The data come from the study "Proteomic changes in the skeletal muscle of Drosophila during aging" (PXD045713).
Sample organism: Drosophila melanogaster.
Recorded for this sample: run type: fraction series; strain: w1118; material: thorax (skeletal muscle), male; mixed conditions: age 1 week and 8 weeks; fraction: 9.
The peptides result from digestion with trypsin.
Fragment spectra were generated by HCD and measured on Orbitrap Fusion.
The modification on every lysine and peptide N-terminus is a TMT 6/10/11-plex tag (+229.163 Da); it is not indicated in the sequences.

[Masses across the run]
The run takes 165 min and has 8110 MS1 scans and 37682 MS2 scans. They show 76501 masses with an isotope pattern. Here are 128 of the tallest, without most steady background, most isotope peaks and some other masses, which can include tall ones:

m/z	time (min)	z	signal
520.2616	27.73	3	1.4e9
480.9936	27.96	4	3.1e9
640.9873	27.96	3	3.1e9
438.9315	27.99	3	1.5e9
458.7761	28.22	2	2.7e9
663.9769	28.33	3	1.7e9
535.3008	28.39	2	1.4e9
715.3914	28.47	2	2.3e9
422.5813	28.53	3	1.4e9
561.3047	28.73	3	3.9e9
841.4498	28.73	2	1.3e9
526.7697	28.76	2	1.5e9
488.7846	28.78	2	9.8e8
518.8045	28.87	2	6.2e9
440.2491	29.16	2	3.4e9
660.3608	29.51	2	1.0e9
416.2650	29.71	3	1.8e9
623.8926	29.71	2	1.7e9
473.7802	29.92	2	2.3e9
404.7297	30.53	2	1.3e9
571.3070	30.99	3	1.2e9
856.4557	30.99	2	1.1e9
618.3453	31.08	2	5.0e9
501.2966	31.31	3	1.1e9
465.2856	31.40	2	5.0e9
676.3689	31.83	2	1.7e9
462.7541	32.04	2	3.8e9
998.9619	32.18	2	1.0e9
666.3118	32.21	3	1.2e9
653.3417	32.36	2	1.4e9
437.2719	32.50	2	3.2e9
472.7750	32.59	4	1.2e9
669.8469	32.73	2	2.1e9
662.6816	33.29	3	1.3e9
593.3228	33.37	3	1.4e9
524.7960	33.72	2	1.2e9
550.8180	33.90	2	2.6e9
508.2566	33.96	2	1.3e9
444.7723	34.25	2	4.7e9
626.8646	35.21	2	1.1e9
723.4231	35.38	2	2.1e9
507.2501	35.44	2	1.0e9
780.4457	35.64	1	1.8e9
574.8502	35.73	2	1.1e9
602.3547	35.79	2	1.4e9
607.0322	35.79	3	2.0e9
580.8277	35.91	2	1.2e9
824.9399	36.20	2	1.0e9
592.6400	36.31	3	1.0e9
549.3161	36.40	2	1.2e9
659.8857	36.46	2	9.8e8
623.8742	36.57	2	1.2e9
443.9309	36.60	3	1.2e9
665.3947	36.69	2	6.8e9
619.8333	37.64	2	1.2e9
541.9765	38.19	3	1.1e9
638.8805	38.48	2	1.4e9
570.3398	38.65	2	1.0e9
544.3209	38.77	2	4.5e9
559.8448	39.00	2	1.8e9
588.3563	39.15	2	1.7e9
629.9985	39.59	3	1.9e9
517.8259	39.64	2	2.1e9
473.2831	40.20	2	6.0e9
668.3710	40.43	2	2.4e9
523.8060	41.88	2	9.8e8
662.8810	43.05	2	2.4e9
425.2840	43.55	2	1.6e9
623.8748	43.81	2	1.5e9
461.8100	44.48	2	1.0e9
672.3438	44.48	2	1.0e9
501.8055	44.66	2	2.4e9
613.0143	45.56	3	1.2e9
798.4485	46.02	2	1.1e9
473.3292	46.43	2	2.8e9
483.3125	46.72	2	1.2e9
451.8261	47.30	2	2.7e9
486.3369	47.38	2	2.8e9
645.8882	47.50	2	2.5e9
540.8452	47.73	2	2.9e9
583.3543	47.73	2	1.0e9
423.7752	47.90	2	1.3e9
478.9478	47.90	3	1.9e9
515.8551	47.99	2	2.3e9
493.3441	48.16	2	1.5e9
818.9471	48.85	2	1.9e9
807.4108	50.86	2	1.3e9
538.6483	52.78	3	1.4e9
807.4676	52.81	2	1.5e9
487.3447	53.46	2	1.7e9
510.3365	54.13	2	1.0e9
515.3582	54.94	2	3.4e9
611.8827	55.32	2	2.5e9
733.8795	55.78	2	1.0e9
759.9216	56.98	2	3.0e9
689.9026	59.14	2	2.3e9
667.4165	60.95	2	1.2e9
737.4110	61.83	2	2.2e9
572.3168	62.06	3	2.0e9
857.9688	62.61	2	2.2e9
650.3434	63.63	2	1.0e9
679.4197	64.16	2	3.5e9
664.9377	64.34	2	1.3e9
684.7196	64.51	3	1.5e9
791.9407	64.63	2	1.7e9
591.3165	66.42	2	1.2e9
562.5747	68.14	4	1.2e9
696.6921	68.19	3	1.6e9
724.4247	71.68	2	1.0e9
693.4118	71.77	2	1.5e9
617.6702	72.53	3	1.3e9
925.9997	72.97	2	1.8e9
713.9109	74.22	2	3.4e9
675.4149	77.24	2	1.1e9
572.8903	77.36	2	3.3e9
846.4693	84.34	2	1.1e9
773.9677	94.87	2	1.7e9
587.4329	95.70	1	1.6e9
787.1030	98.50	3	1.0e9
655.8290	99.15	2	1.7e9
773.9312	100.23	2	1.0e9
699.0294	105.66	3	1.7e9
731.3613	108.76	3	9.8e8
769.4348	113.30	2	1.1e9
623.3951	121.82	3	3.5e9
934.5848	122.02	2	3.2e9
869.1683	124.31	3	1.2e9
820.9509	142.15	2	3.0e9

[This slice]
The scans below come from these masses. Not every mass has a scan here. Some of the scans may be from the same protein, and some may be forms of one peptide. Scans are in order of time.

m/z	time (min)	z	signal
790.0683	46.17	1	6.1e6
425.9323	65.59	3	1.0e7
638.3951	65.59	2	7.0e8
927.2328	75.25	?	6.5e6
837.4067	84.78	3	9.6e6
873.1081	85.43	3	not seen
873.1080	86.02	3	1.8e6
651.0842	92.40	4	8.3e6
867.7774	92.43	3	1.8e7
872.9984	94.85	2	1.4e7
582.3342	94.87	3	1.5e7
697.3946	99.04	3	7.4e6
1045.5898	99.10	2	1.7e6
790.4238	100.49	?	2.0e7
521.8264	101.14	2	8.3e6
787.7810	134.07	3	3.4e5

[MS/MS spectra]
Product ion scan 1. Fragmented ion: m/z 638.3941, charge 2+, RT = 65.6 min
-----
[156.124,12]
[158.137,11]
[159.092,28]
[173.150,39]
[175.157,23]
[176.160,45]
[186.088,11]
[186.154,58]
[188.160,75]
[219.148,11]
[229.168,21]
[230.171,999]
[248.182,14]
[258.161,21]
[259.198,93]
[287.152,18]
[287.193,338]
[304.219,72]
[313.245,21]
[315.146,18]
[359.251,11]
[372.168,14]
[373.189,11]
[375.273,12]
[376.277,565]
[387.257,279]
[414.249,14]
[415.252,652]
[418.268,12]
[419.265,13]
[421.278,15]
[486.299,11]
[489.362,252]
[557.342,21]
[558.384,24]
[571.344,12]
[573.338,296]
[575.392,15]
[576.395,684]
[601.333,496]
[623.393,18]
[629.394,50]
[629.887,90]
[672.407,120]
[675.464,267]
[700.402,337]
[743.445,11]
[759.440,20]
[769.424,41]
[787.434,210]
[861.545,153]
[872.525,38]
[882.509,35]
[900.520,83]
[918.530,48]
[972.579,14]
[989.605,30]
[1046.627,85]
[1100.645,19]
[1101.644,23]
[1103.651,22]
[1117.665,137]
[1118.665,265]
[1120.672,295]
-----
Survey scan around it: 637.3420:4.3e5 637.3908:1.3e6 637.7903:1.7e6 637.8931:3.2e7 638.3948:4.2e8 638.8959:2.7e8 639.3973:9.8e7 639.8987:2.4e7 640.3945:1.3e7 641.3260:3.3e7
Matches: {"GQWVSLK": "99%"}
Protein: Large ribosomal subunit protein eL21 (RpL21, Q9V9M7)
Fragment matches: 376.277 y1; 489.362 y2; 576.395 y3; 675.464 y4; 861.545 y5; 989.605 y6; 287.193 b1; 415.252 b2; 601.333 b3; 700.402 b4; 787.434 b5; 900.520 b6; 359.251 y1-NH3; 558.384 y3-H2O; 972.579 y6-NH3; 486.299 y6-H2O(2+); 769.424 b5-H2O; 882.509 b6-H2O; 259.198 a1; 387.257 a2; 573.338 a3; 672.407 a4; 759.440 a5; 872.525 a6; 629.394 precursor-H2O(2+); 629.887 precursor-NH3(2+); 287.152 internal QW-CO; 315.146 internal QW; 373.189 internal WVS; 159.092 W immonium; 230.171 tag ion

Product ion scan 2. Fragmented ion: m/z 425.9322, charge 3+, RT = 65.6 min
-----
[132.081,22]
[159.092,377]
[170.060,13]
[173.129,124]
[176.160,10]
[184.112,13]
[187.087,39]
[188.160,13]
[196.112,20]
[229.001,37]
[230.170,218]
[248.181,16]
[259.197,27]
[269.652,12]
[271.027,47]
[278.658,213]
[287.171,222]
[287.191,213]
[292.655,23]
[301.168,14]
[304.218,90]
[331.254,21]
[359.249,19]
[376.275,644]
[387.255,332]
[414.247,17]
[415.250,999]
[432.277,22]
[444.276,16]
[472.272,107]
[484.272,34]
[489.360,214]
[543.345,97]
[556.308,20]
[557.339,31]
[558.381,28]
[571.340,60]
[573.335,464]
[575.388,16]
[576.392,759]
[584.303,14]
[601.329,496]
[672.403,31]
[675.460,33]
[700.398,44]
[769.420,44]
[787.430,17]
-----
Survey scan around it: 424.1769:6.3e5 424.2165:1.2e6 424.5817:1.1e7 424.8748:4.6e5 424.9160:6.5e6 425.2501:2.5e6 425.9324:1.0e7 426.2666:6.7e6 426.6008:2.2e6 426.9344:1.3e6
Same neutral mass as scan 1, at another charge and at about the same time. Recurring here: scan 1's b2, b3, b4, b5, y1, y2, y3 and y4.
Matches: {"GQWVSLK": "99%"}
Protein: Large ribosomal subunit protein eL21 (RpL21, Q9V9M7)
Fragment matches: 376.275 y1; 489.360 y2; 576.392 y3; 675.460 y4; 287.191 b1; 415.250 b2; 601.329 b3; 700.398 b4; 787.430 b5; 359.249 y1-NH3; 558.381 y3-H2O; 584.303 b3-NH3; 769.420 b5-H2O; 259.197 a1; 387.255 a2; 573.335 a3; 672.403 a4; 159.092 W immonium; 230.170 tag ion

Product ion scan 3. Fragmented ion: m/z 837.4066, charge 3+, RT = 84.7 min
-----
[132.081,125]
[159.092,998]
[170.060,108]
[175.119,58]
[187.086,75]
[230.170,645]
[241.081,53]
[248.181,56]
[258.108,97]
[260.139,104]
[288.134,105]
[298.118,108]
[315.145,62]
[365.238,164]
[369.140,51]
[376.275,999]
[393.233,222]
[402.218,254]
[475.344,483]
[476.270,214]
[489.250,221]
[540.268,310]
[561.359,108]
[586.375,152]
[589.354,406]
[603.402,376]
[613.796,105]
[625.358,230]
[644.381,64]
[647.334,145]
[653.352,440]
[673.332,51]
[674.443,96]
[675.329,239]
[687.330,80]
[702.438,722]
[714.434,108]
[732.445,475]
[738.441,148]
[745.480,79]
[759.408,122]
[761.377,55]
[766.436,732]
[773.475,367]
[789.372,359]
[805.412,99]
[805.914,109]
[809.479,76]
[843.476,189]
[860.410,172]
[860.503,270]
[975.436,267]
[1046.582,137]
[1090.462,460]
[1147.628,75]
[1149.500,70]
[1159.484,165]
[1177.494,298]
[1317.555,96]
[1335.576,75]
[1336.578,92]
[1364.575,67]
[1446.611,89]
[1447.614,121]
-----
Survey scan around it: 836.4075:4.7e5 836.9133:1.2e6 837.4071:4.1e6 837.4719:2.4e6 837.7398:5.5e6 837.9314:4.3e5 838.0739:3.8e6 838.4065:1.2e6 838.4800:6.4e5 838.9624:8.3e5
Matches: {"GDSWNADDSWTWQEQVK": "99%"}
Protein: Neprilysin-2 (Nep2, A0A0B4K692)
Fragment matches: 376.275 y1; 475.344 y2; 603.402 y3; 732.445 y4; 860.503 y5; 1046.582 y6; 1147.628 y7; 402.218 b2; 489.250 b3; 675.329 b4; 789.372 b5; 860.410 b6; 975.436 b7; 1090.462 b8; 1177.494 b9; 586.375 y3-NH3; 714.434 y4-H2O; 843.476 y5-NH3; 1159.484 b9-H2O; 1446.611 b11-H2O; 647.334 a4; 761.377 a5; 1149.500 a9; 258.108 internal QE; 260.139 internal WT-CO; 288.134 internal WT; 315.145 internal WQ; 159.092 W immonium; 230.170 tag ion; 1447.614 b11-H2O M+1

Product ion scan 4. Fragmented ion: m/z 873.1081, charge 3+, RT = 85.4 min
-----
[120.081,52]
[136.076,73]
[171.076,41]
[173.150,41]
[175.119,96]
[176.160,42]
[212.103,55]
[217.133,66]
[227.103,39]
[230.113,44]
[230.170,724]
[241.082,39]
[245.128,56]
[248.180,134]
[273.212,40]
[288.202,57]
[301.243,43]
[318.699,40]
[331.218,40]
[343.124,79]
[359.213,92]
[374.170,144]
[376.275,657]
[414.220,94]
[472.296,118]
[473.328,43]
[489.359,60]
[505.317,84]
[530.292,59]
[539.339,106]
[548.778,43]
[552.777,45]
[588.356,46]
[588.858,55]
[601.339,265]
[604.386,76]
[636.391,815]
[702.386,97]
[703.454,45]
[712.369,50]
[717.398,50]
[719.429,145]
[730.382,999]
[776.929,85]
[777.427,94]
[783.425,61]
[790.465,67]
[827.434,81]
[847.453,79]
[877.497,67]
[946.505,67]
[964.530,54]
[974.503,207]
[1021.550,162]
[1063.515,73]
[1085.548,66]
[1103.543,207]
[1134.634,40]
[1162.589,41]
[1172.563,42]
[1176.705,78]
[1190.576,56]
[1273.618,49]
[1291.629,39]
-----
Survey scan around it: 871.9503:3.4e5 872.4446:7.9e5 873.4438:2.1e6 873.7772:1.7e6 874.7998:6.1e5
Matches: {"ELEEPFESTQIGSSAM[Oxidation]PYK": "99%"}
Protein: Adenylosuccinate lyase (Adsl, Q95SP9)
Fragment matches: 376.275 y1; 539.339 y2; 636.391 y3; 318.699 y3(2+); 783.425 y4; 1085.548 y8; 359.213 b1; 472.296 b2; 601.339 b3; 730.382 b4; 827.434 b5; 974.503 b6; 1103.543 b7; 1190.576 b8; 1291.629 b9; 719.429 y4-CH4SO; 790.465 y5-CH4SO; 877.497 y6-CH4SO; 964.530 y7-CH4SO; 1021.550 y8-CH4SO; 1134.634 y9-CH4SO; 712.369 b4-H2O; 1172.563 b8-H2O; 1273.618 b9-H2O; 331.218 a1; 702.386 a4; 946.505 a6; 1162.589 a8; 212.103 internal TQ-H2O; 217.133 internal PF-CO; 227.103 internal EP; 230.113 internal TQ; 245.128 internal PF; 374.170 internal EPF; 120.081 F immonium; 136.076 Y immonium; 230.170 tag ion

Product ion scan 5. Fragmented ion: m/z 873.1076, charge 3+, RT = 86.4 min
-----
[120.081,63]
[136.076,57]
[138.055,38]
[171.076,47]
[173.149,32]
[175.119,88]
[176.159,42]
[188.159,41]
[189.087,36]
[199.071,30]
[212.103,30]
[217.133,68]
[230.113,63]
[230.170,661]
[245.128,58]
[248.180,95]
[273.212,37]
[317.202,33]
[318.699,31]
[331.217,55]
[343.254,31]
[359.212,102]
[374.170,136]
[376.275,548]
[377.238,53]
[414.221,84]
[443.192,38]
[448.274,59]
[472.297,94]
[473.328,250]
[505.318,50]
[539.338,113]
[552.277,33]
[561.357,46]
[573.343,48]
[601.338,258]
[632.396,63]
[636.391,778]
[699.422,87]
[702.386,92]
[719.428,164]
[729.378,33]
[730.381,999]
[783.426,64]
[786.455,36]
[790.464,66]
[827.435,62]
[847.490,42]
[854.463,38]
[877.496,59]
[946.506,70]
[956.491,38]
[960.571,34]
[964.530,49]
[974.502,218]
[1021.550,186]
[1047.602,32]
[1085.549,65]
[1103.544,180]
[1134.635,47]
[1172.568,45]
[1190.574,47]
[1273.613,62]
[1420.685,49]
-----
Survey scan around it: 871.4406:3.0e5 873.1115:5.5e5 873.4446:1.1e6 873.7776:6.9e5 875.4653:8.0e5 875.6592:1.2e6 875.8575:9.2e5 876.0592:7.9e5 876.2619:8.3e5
The same precursor as scan 4. The peaks in common include that scan's b7, b8, y1, y2, y3, y3(2+), y4 and y8.
Matches: {"ELEEPFESTQIGSSAM[Oxidation]PYK": "99%"}
Protein: Adenylosuccinate lyase (Adsl, Q95SP9)
Fragment matches: 376.275 y1; 539.338 y2; 636.391 y3; 318.699 y3(2+); 783.426 y4; 854.463 y5; 1085.549 y8; 359.212 b1; 472.297 b2; 601.338 b3; 730.381 b4; 827.435 b5; 974.502 b6; 1103.544 b7; 1190.574 b8; 719.428 y4-CH4SO; 790.464 y5-CH4SO; 877.496 y6-CH4SO; 964.530 y7-CH4SO; 1021.550 y8-CH4SO; 1134.635 y9-CH4SO; 956.491 b6-H2O; 1172.568 b8-H2O; 1273.613 b9-H2O; 331.217 a1; 573.343 a3; 702.386 a4; 946.506 a6; 171.076 internal ST-H2O; 189.087 internal ST; 212.103 internal TQ-H2O; 217.133 internal PF-CO; 230.113 internal TQ; 245.128 internal PF; 374.170 internal EPF; 120.081 F immonium; 136.076 Y immonium; 230.170 tag ion

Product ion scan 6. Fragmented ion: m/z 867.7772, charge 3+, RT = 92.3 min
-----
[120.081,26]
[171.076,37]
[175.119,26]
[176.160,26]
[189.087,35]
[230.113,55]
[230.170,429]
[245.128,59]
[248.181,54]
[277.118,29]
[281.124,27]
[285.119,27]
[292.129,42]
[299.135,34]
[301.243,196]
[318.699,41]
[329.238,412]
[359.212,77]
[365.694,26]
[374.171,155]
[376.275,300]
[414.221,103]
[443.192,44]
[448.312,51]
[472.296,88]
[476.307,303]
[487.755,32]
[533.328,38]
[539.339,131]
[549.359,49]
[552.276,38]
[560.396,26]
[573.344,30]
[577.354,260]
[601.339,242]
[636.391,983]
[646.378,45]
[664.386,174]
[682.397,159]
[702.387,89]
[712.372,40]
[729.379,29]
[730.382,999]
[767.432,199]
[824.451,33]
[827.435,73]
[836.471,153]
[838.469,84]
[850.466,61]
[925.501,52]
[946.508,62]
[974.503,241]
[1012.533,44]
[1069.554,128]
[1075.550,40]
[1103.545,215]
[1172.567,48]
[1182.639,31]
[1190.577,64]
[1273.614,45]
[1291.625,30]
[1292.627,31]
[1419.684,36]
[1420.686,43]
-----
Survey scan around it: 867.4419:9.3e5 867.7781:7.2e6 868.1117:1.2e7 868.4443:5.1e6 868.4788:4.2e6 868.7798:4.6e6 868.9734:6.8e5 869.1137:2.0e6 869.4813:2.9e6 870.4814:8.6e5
Against scan 5, the neutral mass is about 15.99 Da lighter. The peaks in common include scan 5's b5, b6, b7, b8, y1, y2, y3 and y3(2+). Shifted by that mass: scan 5's y4 to 767.432, y5 to 838.469, y8 to 1069.554.
Matches: {"ELEEPFESTQIGSSAMPYK": "99%"}
Protein: Adenylosuccinate lyase (Adsl, Q95SP9)
Fragment matches: 376.275 y1; 539.339 y2; 636.391 y3; 318.699 y3(2+); 767.432 y4; 838.469 y5; 925.501 y6; 1012.533 y7; 1069.554 y8; 1182.639 y9; 359.212 b1; 472.296 b2; 601.339 b3; 730.382 b4; 827.435 b5; 974.503 b6; 1103.545 b7; 1190.577 b8; 1291.625 b9; 1419.684 b10; 712.372 b4-H2O; 1172.567 b8-H2O; 1273.614 b9-H2O; 573.344 a3; 702.387 a4; 946.508 a6; 1075.550 a7; 171.076 internal ST-H2O; 189.087 internal ST; 230.113 internal TQ; 245.128 internal PF; 277.118 internal FE; 374.171 internal EPF; 120.081 F immonium; 230.170 tag ion; 1292.627 b9 M+1; 1420.686 b10 M+1

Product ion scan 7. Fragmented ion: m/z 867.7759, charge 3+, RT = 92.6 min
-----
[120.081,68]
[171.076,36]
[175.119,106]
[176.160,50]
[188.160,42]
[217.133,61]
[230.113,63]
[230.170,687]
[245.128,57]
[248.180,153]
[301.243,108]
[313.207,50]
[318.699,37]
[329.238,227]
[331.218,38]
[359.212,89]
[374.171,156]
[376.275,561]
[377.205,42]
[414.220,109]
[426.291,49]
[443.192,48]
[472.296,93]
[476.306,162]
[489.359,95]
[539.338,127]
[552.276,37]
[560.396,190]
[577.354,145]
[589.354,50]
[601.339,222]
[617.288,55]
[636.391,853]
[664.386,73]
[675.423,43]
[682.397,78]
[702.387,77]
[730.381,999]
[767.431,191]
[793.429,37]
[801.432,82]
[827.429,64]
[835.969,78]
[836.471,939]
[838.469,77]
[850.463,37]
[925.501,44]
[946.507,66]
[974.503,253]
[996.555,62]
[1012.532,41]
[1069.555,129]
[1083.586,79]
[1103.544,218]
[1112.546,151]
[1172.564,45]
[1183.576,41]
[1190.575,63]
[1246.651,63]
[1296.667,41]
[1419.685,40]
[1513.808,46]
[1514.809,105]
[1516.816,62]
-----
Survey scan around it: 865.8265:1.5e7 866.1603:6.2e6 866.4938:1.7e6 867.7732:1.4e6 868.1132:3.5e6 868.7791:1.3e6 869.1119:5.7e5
Same precursor as scan 6 and at about the same time. The peaks in common include scan 6's y2, y3, y3(2+), y4, y5, y6, y7 and y8.
Matches: {"ELEEPFESTQIGSSAMPYK": "99%"}
Protein: Adenylosuccinate lyase (Adsl, Q95SP9)
Fragment matches: 376.275 y1; 539.338 y2; 636.391 y3; 318.699 y3(2+); 767.431 y4; 838.469 y5; 925.501 y6; 1012.532 y7; 1069.555 y8; 359.212 b1; 472.296 b2; 601.339 b3; 730.381 b4; 827.429 b5; 974.503 b6; 1103.544 b7; 1190.575 b8; 1419.685 b10; 1172.564 b8-H2O; 331.218 a1; 702.387 a4; 946.507 a6; 217.133 internal PF-CO; 230.113 internal TQ; 245.128 internal PF; 374.171 internal EPF; 120.081 F immonium; 230.170 tag ion
Probable co-eluting peptide: M[Oxidation]LYSSSFDALK, 2+, precursor 868.47. Ions: 489.359 y2; 560.396 y3; 675.423 y4; 996.555 y7; 1083.586 y8; 1246.651 y9

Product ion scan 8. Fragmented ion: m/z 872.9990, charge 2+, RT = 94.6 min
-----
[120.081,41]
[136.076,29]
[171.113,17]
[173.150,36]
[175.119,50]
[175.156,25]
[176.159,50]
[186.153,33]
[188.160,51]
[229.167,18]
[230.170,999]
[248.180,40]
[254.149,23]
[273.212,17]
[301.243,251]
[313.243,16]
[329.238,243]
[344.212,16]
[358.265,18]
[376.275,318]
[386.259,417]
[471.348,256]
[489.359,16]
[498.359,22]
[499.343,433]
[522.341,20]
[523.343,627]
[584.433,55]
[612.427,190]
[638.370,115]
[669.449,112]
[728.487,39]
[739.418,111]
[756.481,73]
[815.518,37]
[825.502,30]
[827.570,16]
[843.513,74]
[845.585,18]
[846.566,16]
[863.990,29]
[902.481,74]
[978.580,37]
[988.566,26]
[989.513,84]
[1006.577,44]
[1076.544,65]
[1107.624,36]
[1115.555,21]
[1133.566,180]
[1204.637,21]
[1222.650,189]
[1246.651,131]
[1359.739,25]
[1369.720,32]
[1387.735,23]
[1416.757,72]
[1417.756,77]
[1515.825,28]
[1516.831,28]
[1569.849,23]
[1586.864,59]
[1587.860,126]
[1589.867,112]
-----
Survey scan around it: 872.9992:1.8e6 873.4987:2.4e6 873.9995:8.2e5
Matches: {"VGILGSSYTDFK": "99%"}
Protein: TEP1-F (Tep3, Q9NFV6)
Fragment matches: 376.275 y1; 523.343 y2; 638.370 y3; 739.418 y4; 902.481 y5; 989.513 y6; 1076.544 y7; 1133.566 y8; 1246.651 y9; 1359.739 y10; 1416.757 y11; 329.238 b1; 386.259 b2; 499.343 b3; 612.427 b4; 669.449 b5; 756.481 b6; 843.513 b7; 1006.577 b8; 1107.624 b9; 1222.650 b10; 1369.720 b11; 1115.555 y8-H2O; 825.502 b7-H2O; 988.566 b8-H2O; 1204.637 b10-H2O; 301.243 a1; 358.265 a2; 471.348 a3; 584.433 a4; 728.487 a6; 815.518 a7; 978.580 a8; 863.990 precursor-H2O(2+); 171.113 internal GI; 120.081 F immonium; 136.076 Y immonium; 230.170 tag ion; 1417.756 y11 M+1

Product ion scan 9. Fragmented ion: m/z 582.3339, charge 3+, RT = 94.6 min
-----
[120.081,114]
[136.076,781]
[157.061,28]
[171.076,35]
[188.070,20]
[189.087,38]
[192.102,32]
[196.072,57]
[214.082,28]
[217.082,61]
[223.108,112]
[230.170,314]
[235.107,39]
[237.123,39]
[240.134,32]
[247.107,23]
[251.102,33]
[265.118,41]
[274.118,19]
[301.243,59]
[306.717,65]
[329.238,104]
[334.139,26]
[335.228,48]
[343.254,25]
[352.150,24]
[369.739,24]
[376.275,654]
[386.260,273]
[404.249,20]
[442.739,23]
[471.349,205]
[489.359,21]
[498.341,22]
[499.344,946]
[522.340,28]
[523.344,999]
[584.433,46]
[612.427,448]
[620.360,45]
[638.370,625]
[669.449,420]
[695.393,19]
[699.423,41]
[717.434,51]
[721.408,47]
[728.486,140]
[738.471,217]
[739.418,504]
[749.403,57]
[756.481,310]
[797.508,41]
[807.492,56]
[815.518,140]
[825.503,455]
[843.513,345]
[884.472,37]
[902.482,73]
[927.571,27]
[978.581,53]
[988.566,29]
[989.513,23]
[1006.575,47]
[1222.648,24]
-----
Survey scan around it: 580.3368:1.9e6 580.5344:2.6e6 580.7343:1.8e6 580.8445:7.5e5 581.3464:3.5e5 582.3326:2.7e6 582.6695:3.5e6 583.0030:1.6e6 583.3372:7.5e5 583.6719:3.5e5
Same neutral mass as scan 8, at another charge and at about the same time. Shared peaks include that scan's b8, b10, y1, y2, y3, y4, y5 and y6.
Matches: {"VGILGSSYTDFK": "99%"}
Protein: TEP1-F (Tep3, Q9NFV6)
Fragment matches: 376.275 y1; 523.344 y2; 638.370 y3; 739.418 y4; 902.482 y5; 989.513 y6; 329.238 b1; 386.260 b2; 499.344 b3; 612.427 b4; 669.449 b5; 756.481 b6; 843.513 b7; 1006.575 b8; 1222.648 b10; 620.360 y3-H2O; 721.408 y4-H2O; 884.472 y5-H2O; 442.739 y5-H2O(2+); 738.471 b6-H2O; 825.503 b7-H2O; 988.566 b8-H2O; 301.243 a1; 471.349 a3; 584.433 a4; 728.486 a6; 815.518 a7; 978.581 a8; 189.087 internal TD-CO; 217.082 internal TD; 223.108 internal SY-CO; 237.123 internal YT-CO; 247.107 internal YT-H2O; 251.102 internal SY; 265.118 internal YT; 334.139 internal SYT-H2O; 352.150 internal SYT; 120.081 F immonium; 136.076 Y immonium; 230.170 tag ion

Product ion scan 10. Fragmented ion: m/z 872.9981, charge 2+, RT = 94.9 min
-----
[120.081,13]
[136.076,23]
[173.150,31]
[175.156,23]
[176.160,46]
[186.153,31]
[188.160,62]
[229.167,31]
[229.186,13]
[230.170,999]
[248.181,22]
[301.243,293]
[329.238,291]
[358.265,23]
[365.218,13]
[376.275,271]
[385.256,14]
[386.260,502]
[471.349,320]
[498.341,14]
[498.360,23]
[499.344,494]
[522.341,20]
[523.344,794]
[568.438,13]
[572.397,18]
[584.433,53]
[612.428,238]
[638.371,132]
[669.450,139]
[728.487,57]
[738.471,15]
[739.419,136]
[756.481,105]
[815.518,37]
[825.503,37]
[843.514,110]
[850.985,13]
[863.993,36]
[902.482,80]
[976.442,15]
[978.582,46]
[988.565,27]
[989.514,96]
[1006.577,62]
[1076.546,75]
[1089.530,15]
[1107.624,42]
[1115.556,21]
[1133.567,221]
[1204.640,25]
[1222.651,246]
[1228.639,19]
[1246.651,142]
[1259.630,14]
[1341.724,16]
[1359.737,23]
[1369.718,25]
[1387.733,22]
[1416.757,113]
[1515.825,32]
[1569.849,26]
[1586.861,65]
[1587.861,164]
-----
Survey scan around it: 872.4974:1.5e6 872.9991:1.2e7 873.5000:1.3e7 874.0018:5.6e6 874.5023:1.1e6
Same neutral mass as scan 9, in a different charge state and at about the same time. Recurring here: that scan's b8, b10, y1, y2, y3, y4, y5 and y6.
Matches: {"VGILGSSYTDFK": "99%"}
Protein: TEP1-F (Tep3, Q9NFV6)
Fragment matches: 376.275 y1; 523.344 y2; 638.371 y3; 739.419 y4; 902.482 y5; 989.514 y6; 1076.546 y7; 1133.567 y8; 1246.651 y9; 1359.737 y10; 1416.757 y11; 329.238 b1; 386.260 b2; 499.344 b3; 612.428 b4; 669.450 b5; 756.481 b6; 843.514 b7; 1006.577 b8; 1107.624 b9; 1222.651 b10; 1369.718 b11; 1115.556 y8-H2O; 1228.639 y9-H2O; 1341.724 y10-H2O; 738.471 b6-H2O; 825.503 b7-H2O; 988.565 b8-H2O; 1204.640 b10-H2O; 301.243 a1; 358.265 a2; 471.349 a3; 584.433 a4; 728.487 a6; 815.518 a7; 978.582 a8; 863.993 precursor-H2O(2+); 120.081 F immonium; 136.076 Y immonium; 230.170 tag ion

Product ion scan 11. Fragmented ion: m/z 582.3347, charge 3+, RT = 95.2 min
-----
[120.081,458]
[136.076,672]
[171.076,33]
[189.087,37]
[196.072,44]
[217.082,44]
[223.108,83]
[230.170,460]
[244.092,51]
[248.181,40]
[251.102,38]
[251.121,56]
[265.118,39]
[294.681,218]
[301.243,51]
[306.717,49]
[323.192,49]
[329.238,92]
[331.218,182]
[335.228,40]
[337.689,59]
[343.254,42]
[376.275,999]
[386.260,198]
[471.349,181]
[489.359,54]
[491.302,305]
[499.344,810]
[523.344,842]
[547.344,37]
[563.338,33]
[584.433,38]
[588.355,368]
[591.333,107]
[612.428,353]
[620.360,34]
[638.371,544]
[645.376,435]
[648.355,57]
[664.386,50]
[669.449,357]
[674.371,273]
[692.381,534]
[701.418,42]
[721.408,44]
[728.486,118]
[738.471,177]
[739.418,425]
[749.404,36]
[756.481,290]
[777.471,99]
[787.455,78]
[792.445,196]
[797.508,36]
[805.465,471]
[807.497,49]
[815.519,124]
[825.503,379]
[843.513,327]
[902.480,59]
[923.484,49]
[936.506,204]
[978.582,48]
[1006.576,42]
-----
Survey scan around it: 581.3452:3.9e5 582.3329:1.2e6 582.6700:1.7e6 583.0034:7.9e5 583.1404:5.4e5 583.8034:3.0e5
Same neutral mass as scan 10, at another charge and at about the same time. Shared peaks include scan 10's b6, b7, b8, y1, y2, y3, y4 and y5.
Matches: {"VGILGSSYTDFK": "99%"}
Protein: TEP1-F (Tep3, Q9NFV6)
Fragment matches: 376.275 y1; 523.344 y2; 638.371 y3; 739.418 y4; 902.480 y5; 329.238 b1; 386.260 b2; 499.344 b3; 612.428 b4; 669.449 b5; 756.481 b6; 843.513 b7; 1006.576 b8; 620.360 y3-H2O; 721.408 y4-H2O; 738.471 b6-H2O; 825.503 b7-H2O; 301.243 a1; 471.349 a3; 584.433 a4; 728.486 a6; 815.519 a7; 978.582 a8; 189.087 internal TD-CO; 217.082 internal TD; 223.108 internal SY-CO; 251.102 internal SY; 265.118 internal YT; 120.081 F immonium; 136.076 Y immonium; 230.170 tag ion

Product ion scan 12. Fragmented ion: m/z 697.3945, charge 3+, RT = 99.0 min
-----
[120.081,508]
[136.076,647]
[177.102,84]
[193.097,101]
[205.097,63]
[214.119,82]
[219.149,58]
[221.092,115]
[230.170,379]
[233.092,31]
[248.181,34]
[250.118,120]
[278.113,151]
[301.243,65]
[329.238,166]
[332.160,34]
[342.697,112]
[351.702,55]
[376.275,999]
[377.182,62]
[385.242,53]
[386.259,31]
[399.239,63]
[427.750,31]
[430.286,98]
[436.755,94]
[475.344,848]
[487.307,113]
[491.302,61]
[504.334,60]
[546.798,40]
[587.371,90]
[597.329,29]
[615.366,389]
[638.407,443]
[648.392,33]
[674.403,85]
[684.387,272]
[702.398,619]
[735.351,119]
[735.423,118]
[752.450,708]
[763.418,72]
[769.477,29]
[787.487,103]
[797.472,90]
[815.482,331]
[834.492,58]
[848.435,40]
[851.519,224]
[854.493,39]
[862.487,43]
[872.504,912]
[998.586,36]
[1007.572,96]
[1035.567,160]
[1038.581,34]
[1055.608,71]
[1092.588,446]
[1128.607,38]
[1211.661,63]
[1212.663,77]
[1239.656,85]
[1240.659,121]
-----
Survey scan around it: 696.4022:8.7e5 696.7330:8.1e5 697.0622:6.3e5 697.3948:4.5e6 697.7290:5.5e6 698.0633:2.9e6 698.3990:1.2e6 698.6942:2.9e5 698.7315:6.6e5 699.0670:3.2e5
Matches: {"VTGQSLGYGFVNYVK": "99%"}
Protein: RNA-binding protein 9, isoform J (Rbp9, M9PBZ2)
Fragment matches: 376.275 y1; 475.344 y2; 638.407 y3; 752.450 y4; 851.519 y5; 998.586 y6; 1055.608 y7; 329.238 b1; 430.286 b2; 487.307 b3; 615.366 b4; 702.398 b5; 815.482 b6; 872.504 b7; 1035.567 b8; 1092.588 b9; 1239.656 b10; 735.423 y4-NH3; 834.492 y5-NH3; 1038.581 y7-NH3; 684.387 b5-H2O; 797.472 b6-H2O; 854.493 b7-H2O; 301.243 a1; 587.371 a4; 674.403 a5; 787.487 a6; 1007.572 a8; 1211.661 a10; 177.102 internal GF-CO; 193.097 internal GY-CO; 205.097 internal GF; 214.119 internal VN; 221.092 internal GY; 250.118 internal NY-CO; 278.113 internal NY; 377.182 internal VNY; 120.081 F immonium; 136.076 Y immonium; 230.170 tag ion; 1212.663 a10 M+1; 1240.659 b10 M+1

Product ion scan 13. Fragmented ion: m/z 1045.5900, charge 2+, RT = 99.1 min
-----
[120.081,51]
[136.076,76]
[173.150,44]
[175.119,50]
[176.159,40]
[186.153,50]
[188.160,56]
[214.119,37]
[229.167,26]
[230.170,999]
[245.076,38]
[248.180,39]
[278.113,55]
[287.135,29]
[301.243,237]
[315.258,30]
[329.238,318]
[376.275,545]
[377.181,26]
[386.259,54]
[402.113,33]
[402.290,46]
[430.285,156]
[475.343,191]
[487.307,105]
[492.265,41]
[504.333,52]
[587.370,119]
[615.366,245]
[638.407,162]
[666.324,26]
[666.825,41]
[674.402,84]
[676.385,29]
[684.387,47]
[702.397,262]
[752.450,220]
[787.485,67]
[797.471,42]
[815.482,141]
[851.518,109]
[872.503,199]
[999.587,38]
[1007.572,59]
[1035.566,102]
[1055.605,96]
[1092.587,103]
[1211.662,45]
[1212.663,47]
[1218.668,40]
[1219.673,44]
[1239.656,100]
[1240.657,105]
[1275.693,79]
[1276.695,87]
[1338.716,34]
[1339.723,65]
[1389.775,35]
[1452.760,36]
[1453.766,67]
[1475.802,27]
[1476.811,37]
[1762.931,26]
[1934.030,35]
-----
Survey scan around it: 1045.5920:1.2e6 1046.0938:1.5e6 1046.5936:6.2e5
The same neutral mass as scan 12, at another charge and at about the same time. Shared peaks include that scan's b9, b10, y1, y2, y3, y4, y5 and y7.
Matches: {"VTGQSLGYGFVNYVK": "99%"}
Protein: RNA-binding protein 9, isoform J (Rbp9, M9PBZ2)
Fragment matches: 376.275 y1; 475.343 y2; 638.407 y3; 752.450 y4; 851.518 y5; 1055.605 y7; 1218.668 y8; 1275.693 y9; 1475.802 y11; 329.238 b1; 430.285 b2; 487.307 b3; 615.366 b4; 702.397 b5; 815.482 b6; 872.503 b7; 1035.566 b8; 1092.587 b9; 1239.656 b10; 1338.716 b11; 1452.760 b12; 684.387 b5-H2O; 797.471 b6-H2O; 301.243 a1; 402.290 a2; 587.370 a4; 674.402 a5; 787.485 a6; 1007.572 a8; 1211.662 a10; 214.119 internal VN; 278.113 internal NY; 287.135 internal TGQ; 377.181 internal VNY; 120.081 F immonium; 136.076 Y immonium; 230.170 tag ion; 1212.663 a10 M+1; 1219.673 y8 M+1; 1240.657 b10 M+1; 1276.695 y9 M+1; 1476.811 y11 M+1

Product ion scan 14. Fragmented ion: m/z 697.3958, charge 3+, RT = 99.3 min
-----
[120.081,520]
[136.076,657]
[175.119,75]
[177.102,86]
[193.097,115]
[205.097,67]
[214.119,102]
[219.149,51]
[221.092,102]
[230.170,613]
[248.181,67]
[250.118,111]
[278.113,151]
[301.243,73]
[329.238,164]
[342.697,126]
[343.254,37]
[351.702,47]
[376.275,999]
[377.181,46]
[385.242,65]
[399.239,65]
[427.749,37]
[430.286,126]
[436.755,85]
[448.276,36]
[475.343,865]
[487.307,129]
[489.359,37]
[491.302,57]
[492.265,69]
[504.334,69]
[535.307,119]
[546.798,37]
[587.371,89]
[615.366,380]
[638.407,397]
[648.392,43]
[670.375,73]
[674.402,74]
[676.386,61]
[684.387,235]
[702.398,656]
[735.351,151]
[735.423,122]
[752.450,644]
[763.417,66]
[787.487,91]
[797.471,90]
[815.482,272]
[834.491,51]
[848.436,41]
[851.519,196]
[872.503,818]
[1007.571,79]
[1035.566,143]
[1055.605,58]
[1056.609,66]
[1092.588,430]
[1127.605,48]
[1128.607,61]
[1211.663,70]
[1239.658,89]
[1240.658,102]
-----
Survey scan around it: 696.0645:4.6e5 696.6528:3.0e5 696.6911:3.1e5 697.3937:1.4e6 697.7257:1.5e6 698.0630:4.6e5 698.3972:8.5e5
The same neutral mass as scan 13, at another charge and at about the same time. The peaks in common include that scan's b9, b10, y1, y2, y3, y4, y5 and y7.
Matches: {"VTGQSLGYGFVNYVK": "99%"}
Protein: RNA-binding protein 9, isoform J (Rbp9, M9PBZ2)
Fragment matches: 376.275 y1; 475.343 y2; 638.407 y3; 752.450 y4; 851.519 y5; 1055.605 y7; 329.238 b1; 430.286 b2; 487.307 b3; 615.366 b4; 702.398 b5; 815.482 b6; 872.503 b7; 1035.566 b8; 1092.588 b9; 1239.658 b10; 735.423 y4-NH3; 834.491 y5-NH3; 684.387 b5-H2O; 797.471 b6-H2O; 301.243 a1; 587.371 a4; 674.402 a5; 787.487 a6; 1007.571 a8; 1211.663 a10; 177.102 internal GF-CO; 193.097 internal GY-CO; 205.097 internal GF; 214.119 internal VN; 221.092 internal GY; 250.118 internal NY-CO; 278.113 internal NY; 377.181 internal VNY; 120.081 F immonium; 136.076 Y immonium; 230.170 tag ion; 1056.609 y7 M+1; 1240.658 b10 M+1

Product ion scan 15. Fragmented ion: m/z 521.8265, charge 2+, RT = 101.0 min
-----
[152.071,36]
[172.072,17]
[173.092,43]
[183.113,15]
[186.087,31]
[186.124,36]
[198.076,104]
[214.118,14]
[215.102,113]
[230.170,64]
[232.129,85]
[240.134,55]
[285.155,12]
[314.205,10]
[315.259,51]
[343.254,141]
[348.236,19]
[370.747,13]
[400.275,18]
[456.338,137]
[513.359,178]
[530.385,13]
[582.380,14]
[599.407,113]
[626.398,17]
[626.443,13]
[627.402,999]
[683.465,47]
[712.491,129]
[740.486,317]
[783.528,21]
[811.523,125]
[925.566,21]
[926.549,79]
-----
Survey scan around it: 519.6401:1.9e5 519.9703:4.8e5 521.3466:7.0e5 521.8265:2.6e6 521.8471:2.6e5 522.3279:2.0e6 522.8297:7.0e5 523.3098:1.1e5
Matches: {"ILGNLANV": "99%"}
Protein: N-acyl-aliphatic-L-amino acid amidohydrolase (CG17109-RA, B7FNK6)
Fragment matches: 232.129 y2; 343.254 b1; 456.338 b2; 513.359 b3; 627.402 b4; 740.486 b5; 811.523 b6; 925.566 b7; 214.118 y2-H2O; 215.102 y2-NH3; 285.155 y3-H2O; 315.259 a1; 599.407 a4; 712.491 a5; 783.528 a6; 172.072 internal GN; 186.087 internal AN; 230.170 tag ion

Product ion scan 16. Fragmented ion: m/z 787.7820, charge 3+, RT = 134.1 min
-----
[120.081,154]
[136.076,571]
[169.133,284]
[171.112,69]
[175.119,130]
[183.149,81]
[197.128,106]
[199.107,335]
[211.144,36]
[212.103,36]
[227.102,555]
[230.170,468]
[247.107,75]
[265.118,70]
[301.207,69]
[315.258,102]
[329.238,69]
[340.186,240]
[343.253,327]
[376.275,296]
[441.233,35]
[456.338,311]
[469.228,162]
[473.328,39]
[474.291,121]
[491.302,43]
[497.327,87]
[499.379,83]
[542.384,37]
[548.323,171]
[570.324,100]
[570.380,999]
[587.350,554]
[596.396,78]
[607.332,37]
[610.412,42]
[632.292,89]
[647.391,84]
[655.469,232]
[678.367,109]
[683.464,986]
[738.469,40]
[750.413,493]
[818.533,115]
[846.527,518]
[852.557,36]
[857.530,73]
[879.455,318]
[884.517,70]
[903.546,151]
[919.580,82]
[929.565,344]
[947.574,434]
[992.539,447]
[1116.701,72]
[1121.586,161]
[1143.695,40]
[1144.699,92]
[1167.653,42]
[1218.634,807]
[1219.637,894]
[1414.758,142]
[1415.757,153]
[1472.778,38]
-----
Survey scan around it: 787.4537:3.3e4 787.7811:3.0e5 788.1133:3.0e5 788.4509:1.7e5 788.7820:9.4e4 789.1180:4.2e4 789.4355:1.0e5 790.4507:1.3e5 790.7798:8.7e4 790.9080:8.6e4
Matches: {"LINLYTPVPELEYPTITR": "99%"}
Protein: Adenosine deaminase (Adgf-C, Q9VFS0)
Fragment matches: 175.119 y1; 587.350 y5; 750.413 y6; 879.455 y7; 992.539 y8; 1121.586 y9; 1218.634 y10; 1414.758 y12; 343.253 b1; 456.338 b2; 570.380 b3; 683.464 b4; 846.527 b5; 947.574 b6; 1143.695 b8; 570.324 y5-NH3; 929.565 b6-H2O; 315.258 a1; 542.384 a3; 655.469 a4; 818.533 a5; 919.580 a6; 169.133 internal PV-CO; 171.112 internal TP-CO; 197.128 internal PV; 199.107 internal TP; 227.102 internal PE; 247.107 internal YT-H2O; 265.118 internal YT; 340.186 internal PEL; 469.228 internal PELE; 632.292 internal PELEY; 136.076 Y immonium; 230.170 tag ion; 1219.637 y10 M+1; 1415.757 y12 M+1

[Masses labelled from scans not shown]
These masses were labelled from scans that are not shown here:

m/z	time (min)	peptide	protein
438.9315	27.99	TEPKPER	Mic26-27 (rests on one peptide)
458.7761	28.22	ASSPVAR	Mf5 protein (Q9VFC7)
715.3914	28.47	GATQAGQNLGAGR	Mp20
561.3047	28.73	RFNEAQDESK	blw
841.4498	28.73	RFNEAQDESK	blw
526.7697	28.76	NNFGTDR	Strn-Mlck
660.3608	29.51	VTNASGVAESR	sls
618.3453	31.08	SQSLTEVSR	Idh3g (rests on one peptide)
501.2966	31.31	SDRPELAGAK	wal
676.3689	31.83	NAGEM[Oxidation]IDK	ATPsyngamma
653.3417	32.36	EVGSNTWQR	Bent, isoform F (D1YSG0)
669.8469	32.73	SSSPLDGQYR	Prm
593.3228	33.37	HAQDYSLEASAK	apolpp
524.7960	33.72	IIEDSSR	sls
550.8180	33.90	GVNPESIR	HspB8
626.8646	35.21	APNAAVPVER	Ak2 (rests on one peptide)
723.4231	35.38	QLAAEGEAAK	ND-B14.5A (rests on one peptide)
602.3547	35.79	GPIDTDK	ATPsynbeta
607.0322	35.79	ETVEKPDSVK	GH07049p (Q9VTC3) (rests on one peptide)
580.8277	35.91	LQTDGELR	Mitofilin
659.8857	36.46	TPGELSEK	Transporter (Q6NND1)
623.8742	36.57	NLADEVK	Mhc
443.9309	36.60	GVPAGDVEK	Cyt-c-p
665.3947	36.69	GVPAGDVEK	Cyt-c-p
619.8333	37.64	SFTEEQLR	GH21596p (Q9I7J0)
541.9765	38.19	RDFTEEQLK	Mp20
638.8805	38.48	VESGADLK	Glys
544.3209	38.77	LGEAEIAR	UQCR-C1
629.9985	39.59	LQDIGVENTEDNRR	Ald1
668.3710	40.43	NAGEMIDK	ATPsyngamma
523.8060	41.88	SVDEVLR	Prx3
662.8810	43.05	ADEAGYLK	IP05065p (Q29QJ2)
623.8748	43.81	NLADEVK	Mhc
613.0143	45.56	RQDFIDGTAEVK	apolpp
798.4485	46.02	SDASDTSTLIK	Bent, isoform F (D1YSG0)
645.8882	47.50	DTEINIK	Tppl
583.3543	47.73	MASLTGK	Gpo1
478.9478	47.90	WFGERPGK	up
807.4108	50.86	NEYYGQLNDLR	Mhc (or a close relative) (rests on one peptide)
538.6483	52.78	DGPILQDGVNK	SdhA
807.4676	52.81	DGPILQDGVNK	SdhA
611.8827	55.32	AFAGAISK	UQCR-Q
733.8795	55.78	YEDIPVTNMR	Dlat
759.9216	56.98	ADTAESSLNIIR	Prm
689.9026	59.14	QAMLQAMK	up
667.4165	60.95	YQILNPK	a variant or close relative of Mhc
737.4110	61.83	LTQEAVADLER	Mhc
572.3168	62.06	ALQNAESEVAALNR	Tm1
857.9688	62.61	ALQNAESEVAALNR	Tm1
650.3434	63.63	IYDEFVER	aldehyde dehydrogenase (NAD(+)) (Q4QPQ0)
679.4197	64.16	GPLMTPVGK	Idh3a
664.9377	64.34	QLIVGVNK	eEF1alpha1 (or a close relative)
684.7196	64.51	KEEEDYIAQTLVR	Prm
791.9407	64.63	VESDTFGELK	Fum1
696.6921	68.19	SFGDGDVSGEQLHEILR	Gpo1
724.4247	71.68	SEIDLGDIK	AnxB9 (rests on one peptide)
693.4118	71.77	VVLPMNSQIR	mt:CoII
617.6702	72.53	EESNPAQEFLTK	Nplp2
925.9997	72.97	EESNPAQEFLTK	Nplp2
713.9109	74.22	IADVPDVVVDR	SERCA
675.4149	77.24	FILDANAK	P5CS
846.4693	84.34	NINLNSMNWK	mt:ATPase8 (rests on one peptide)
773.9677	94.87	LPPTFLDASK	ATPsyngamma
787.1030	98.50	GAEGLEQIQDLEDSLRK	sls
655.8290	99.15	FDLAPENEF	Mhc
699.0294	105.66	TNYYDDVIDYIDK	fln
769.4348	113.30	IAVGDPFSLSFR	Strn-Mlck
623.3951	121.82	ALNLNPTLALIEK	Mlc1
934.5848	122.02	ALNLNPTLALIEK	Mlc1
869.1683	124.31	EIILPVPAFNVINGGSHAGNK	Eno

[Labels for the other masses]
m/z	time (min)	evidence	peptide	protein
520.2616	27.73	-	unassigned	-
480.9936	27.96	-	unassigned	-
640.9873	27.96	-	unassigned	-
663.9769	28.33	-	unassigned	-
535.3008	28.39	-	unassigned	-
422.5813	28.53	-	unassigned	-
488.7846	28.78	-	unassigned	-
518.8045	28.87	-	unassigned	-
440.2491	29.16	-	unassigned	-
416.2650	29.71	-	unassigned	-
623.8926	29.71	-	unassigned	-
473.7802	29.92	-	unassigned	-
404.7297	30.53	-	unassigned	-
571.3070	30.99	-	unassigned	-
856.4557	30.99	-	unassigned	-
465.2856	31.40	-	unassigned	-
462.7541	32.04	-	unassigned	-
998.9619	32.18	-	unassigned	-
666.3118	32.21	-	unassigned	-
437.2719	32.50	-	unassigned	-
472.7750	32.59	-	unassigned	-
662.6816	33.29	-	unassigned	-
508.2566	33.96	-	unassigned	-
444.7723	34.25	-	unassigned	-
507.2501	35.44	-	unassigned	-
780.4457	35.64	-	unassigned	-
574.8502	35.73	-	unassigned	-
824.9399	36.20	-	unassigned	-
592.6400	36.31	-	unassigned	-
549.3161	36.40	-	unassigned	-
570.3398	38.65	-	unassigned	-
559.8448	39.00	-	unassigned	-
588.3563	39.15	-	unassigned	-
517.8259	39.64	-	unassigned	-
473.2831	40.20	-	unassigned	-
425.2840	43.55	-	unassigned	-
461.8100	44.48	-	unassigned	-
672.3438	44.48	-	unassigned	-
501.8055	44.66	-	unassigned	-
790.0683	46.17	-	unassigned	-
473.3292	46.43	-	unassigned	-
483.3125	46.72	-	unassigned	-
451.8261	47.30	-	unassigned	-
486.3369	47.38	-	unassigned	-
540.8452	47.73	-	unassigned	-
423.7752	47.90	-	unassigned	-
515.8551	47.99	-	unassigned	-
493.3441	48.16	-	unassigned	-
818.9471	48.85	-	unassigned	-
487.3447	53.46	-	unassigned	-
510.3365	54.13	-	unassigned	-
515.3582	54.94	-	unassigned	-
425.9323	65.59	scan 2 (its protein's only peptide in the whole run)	GQWVSLK	RpL21 (rests on one peptide)
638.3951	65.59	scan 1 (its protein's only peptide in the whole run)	GQWVSLK	RpL21 (rests on one peptide)
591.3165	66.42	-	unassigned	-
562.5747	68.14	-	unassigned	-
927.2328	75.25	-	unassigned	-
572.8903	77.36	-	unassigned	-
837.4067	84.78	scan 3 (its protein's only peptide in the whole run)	GDSWNADDSWTWQEQVK	Nep2 (rests on one peptide)
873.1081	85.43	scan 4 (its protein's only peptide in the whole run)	ELEEPFESTQIGSSAM[Oxidation]PYK	Adsl (rests on one peptide)
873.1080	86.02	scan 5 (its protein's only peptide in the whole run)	ELEEPFESTQIGSSAM[Oxidation]PYK	Adsl (rests on one peptide)
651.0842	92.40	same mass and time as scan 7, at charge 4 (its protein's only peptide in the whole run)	ELEEPFESTQIGSSAMPYK	Adsl (rests on one peptide)
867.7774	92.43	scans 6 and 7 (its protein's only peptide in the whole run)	ELEEPFESTQIGSSAMPYK	Adsl (rests on one peptide)
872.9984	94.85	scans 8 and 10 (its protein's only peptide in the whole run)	VGILGSSYTDFK	Tep3 (rests on one peptide)
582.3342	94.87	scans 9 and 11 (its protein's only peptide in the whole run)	VGILGSSYTDFK	Tep3 (rests on one peptide)
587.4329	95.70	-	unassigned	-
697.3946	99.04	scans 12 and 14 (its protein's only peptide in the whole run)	VTGQSLGYGFVNYVK	Rbp9 (rests on one peptide)
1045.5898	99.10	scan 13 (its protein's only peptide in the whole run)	VTGQSLGYGFVNYVK	Rbp9 (rests on one peptide)
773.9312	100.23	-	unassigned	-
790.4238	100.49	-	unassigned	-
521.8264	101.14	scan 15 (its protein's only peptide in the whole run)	ILGNLANV	N-acyl-aliphatic-L-amino acid amidohydrolase (B7FNK6) (rests on one peptide)
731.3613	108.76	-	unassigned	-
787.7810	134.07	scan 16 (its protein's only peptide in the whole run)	LINLYTPVPELEYPTITR	Adgf-C (rests on one peptide)
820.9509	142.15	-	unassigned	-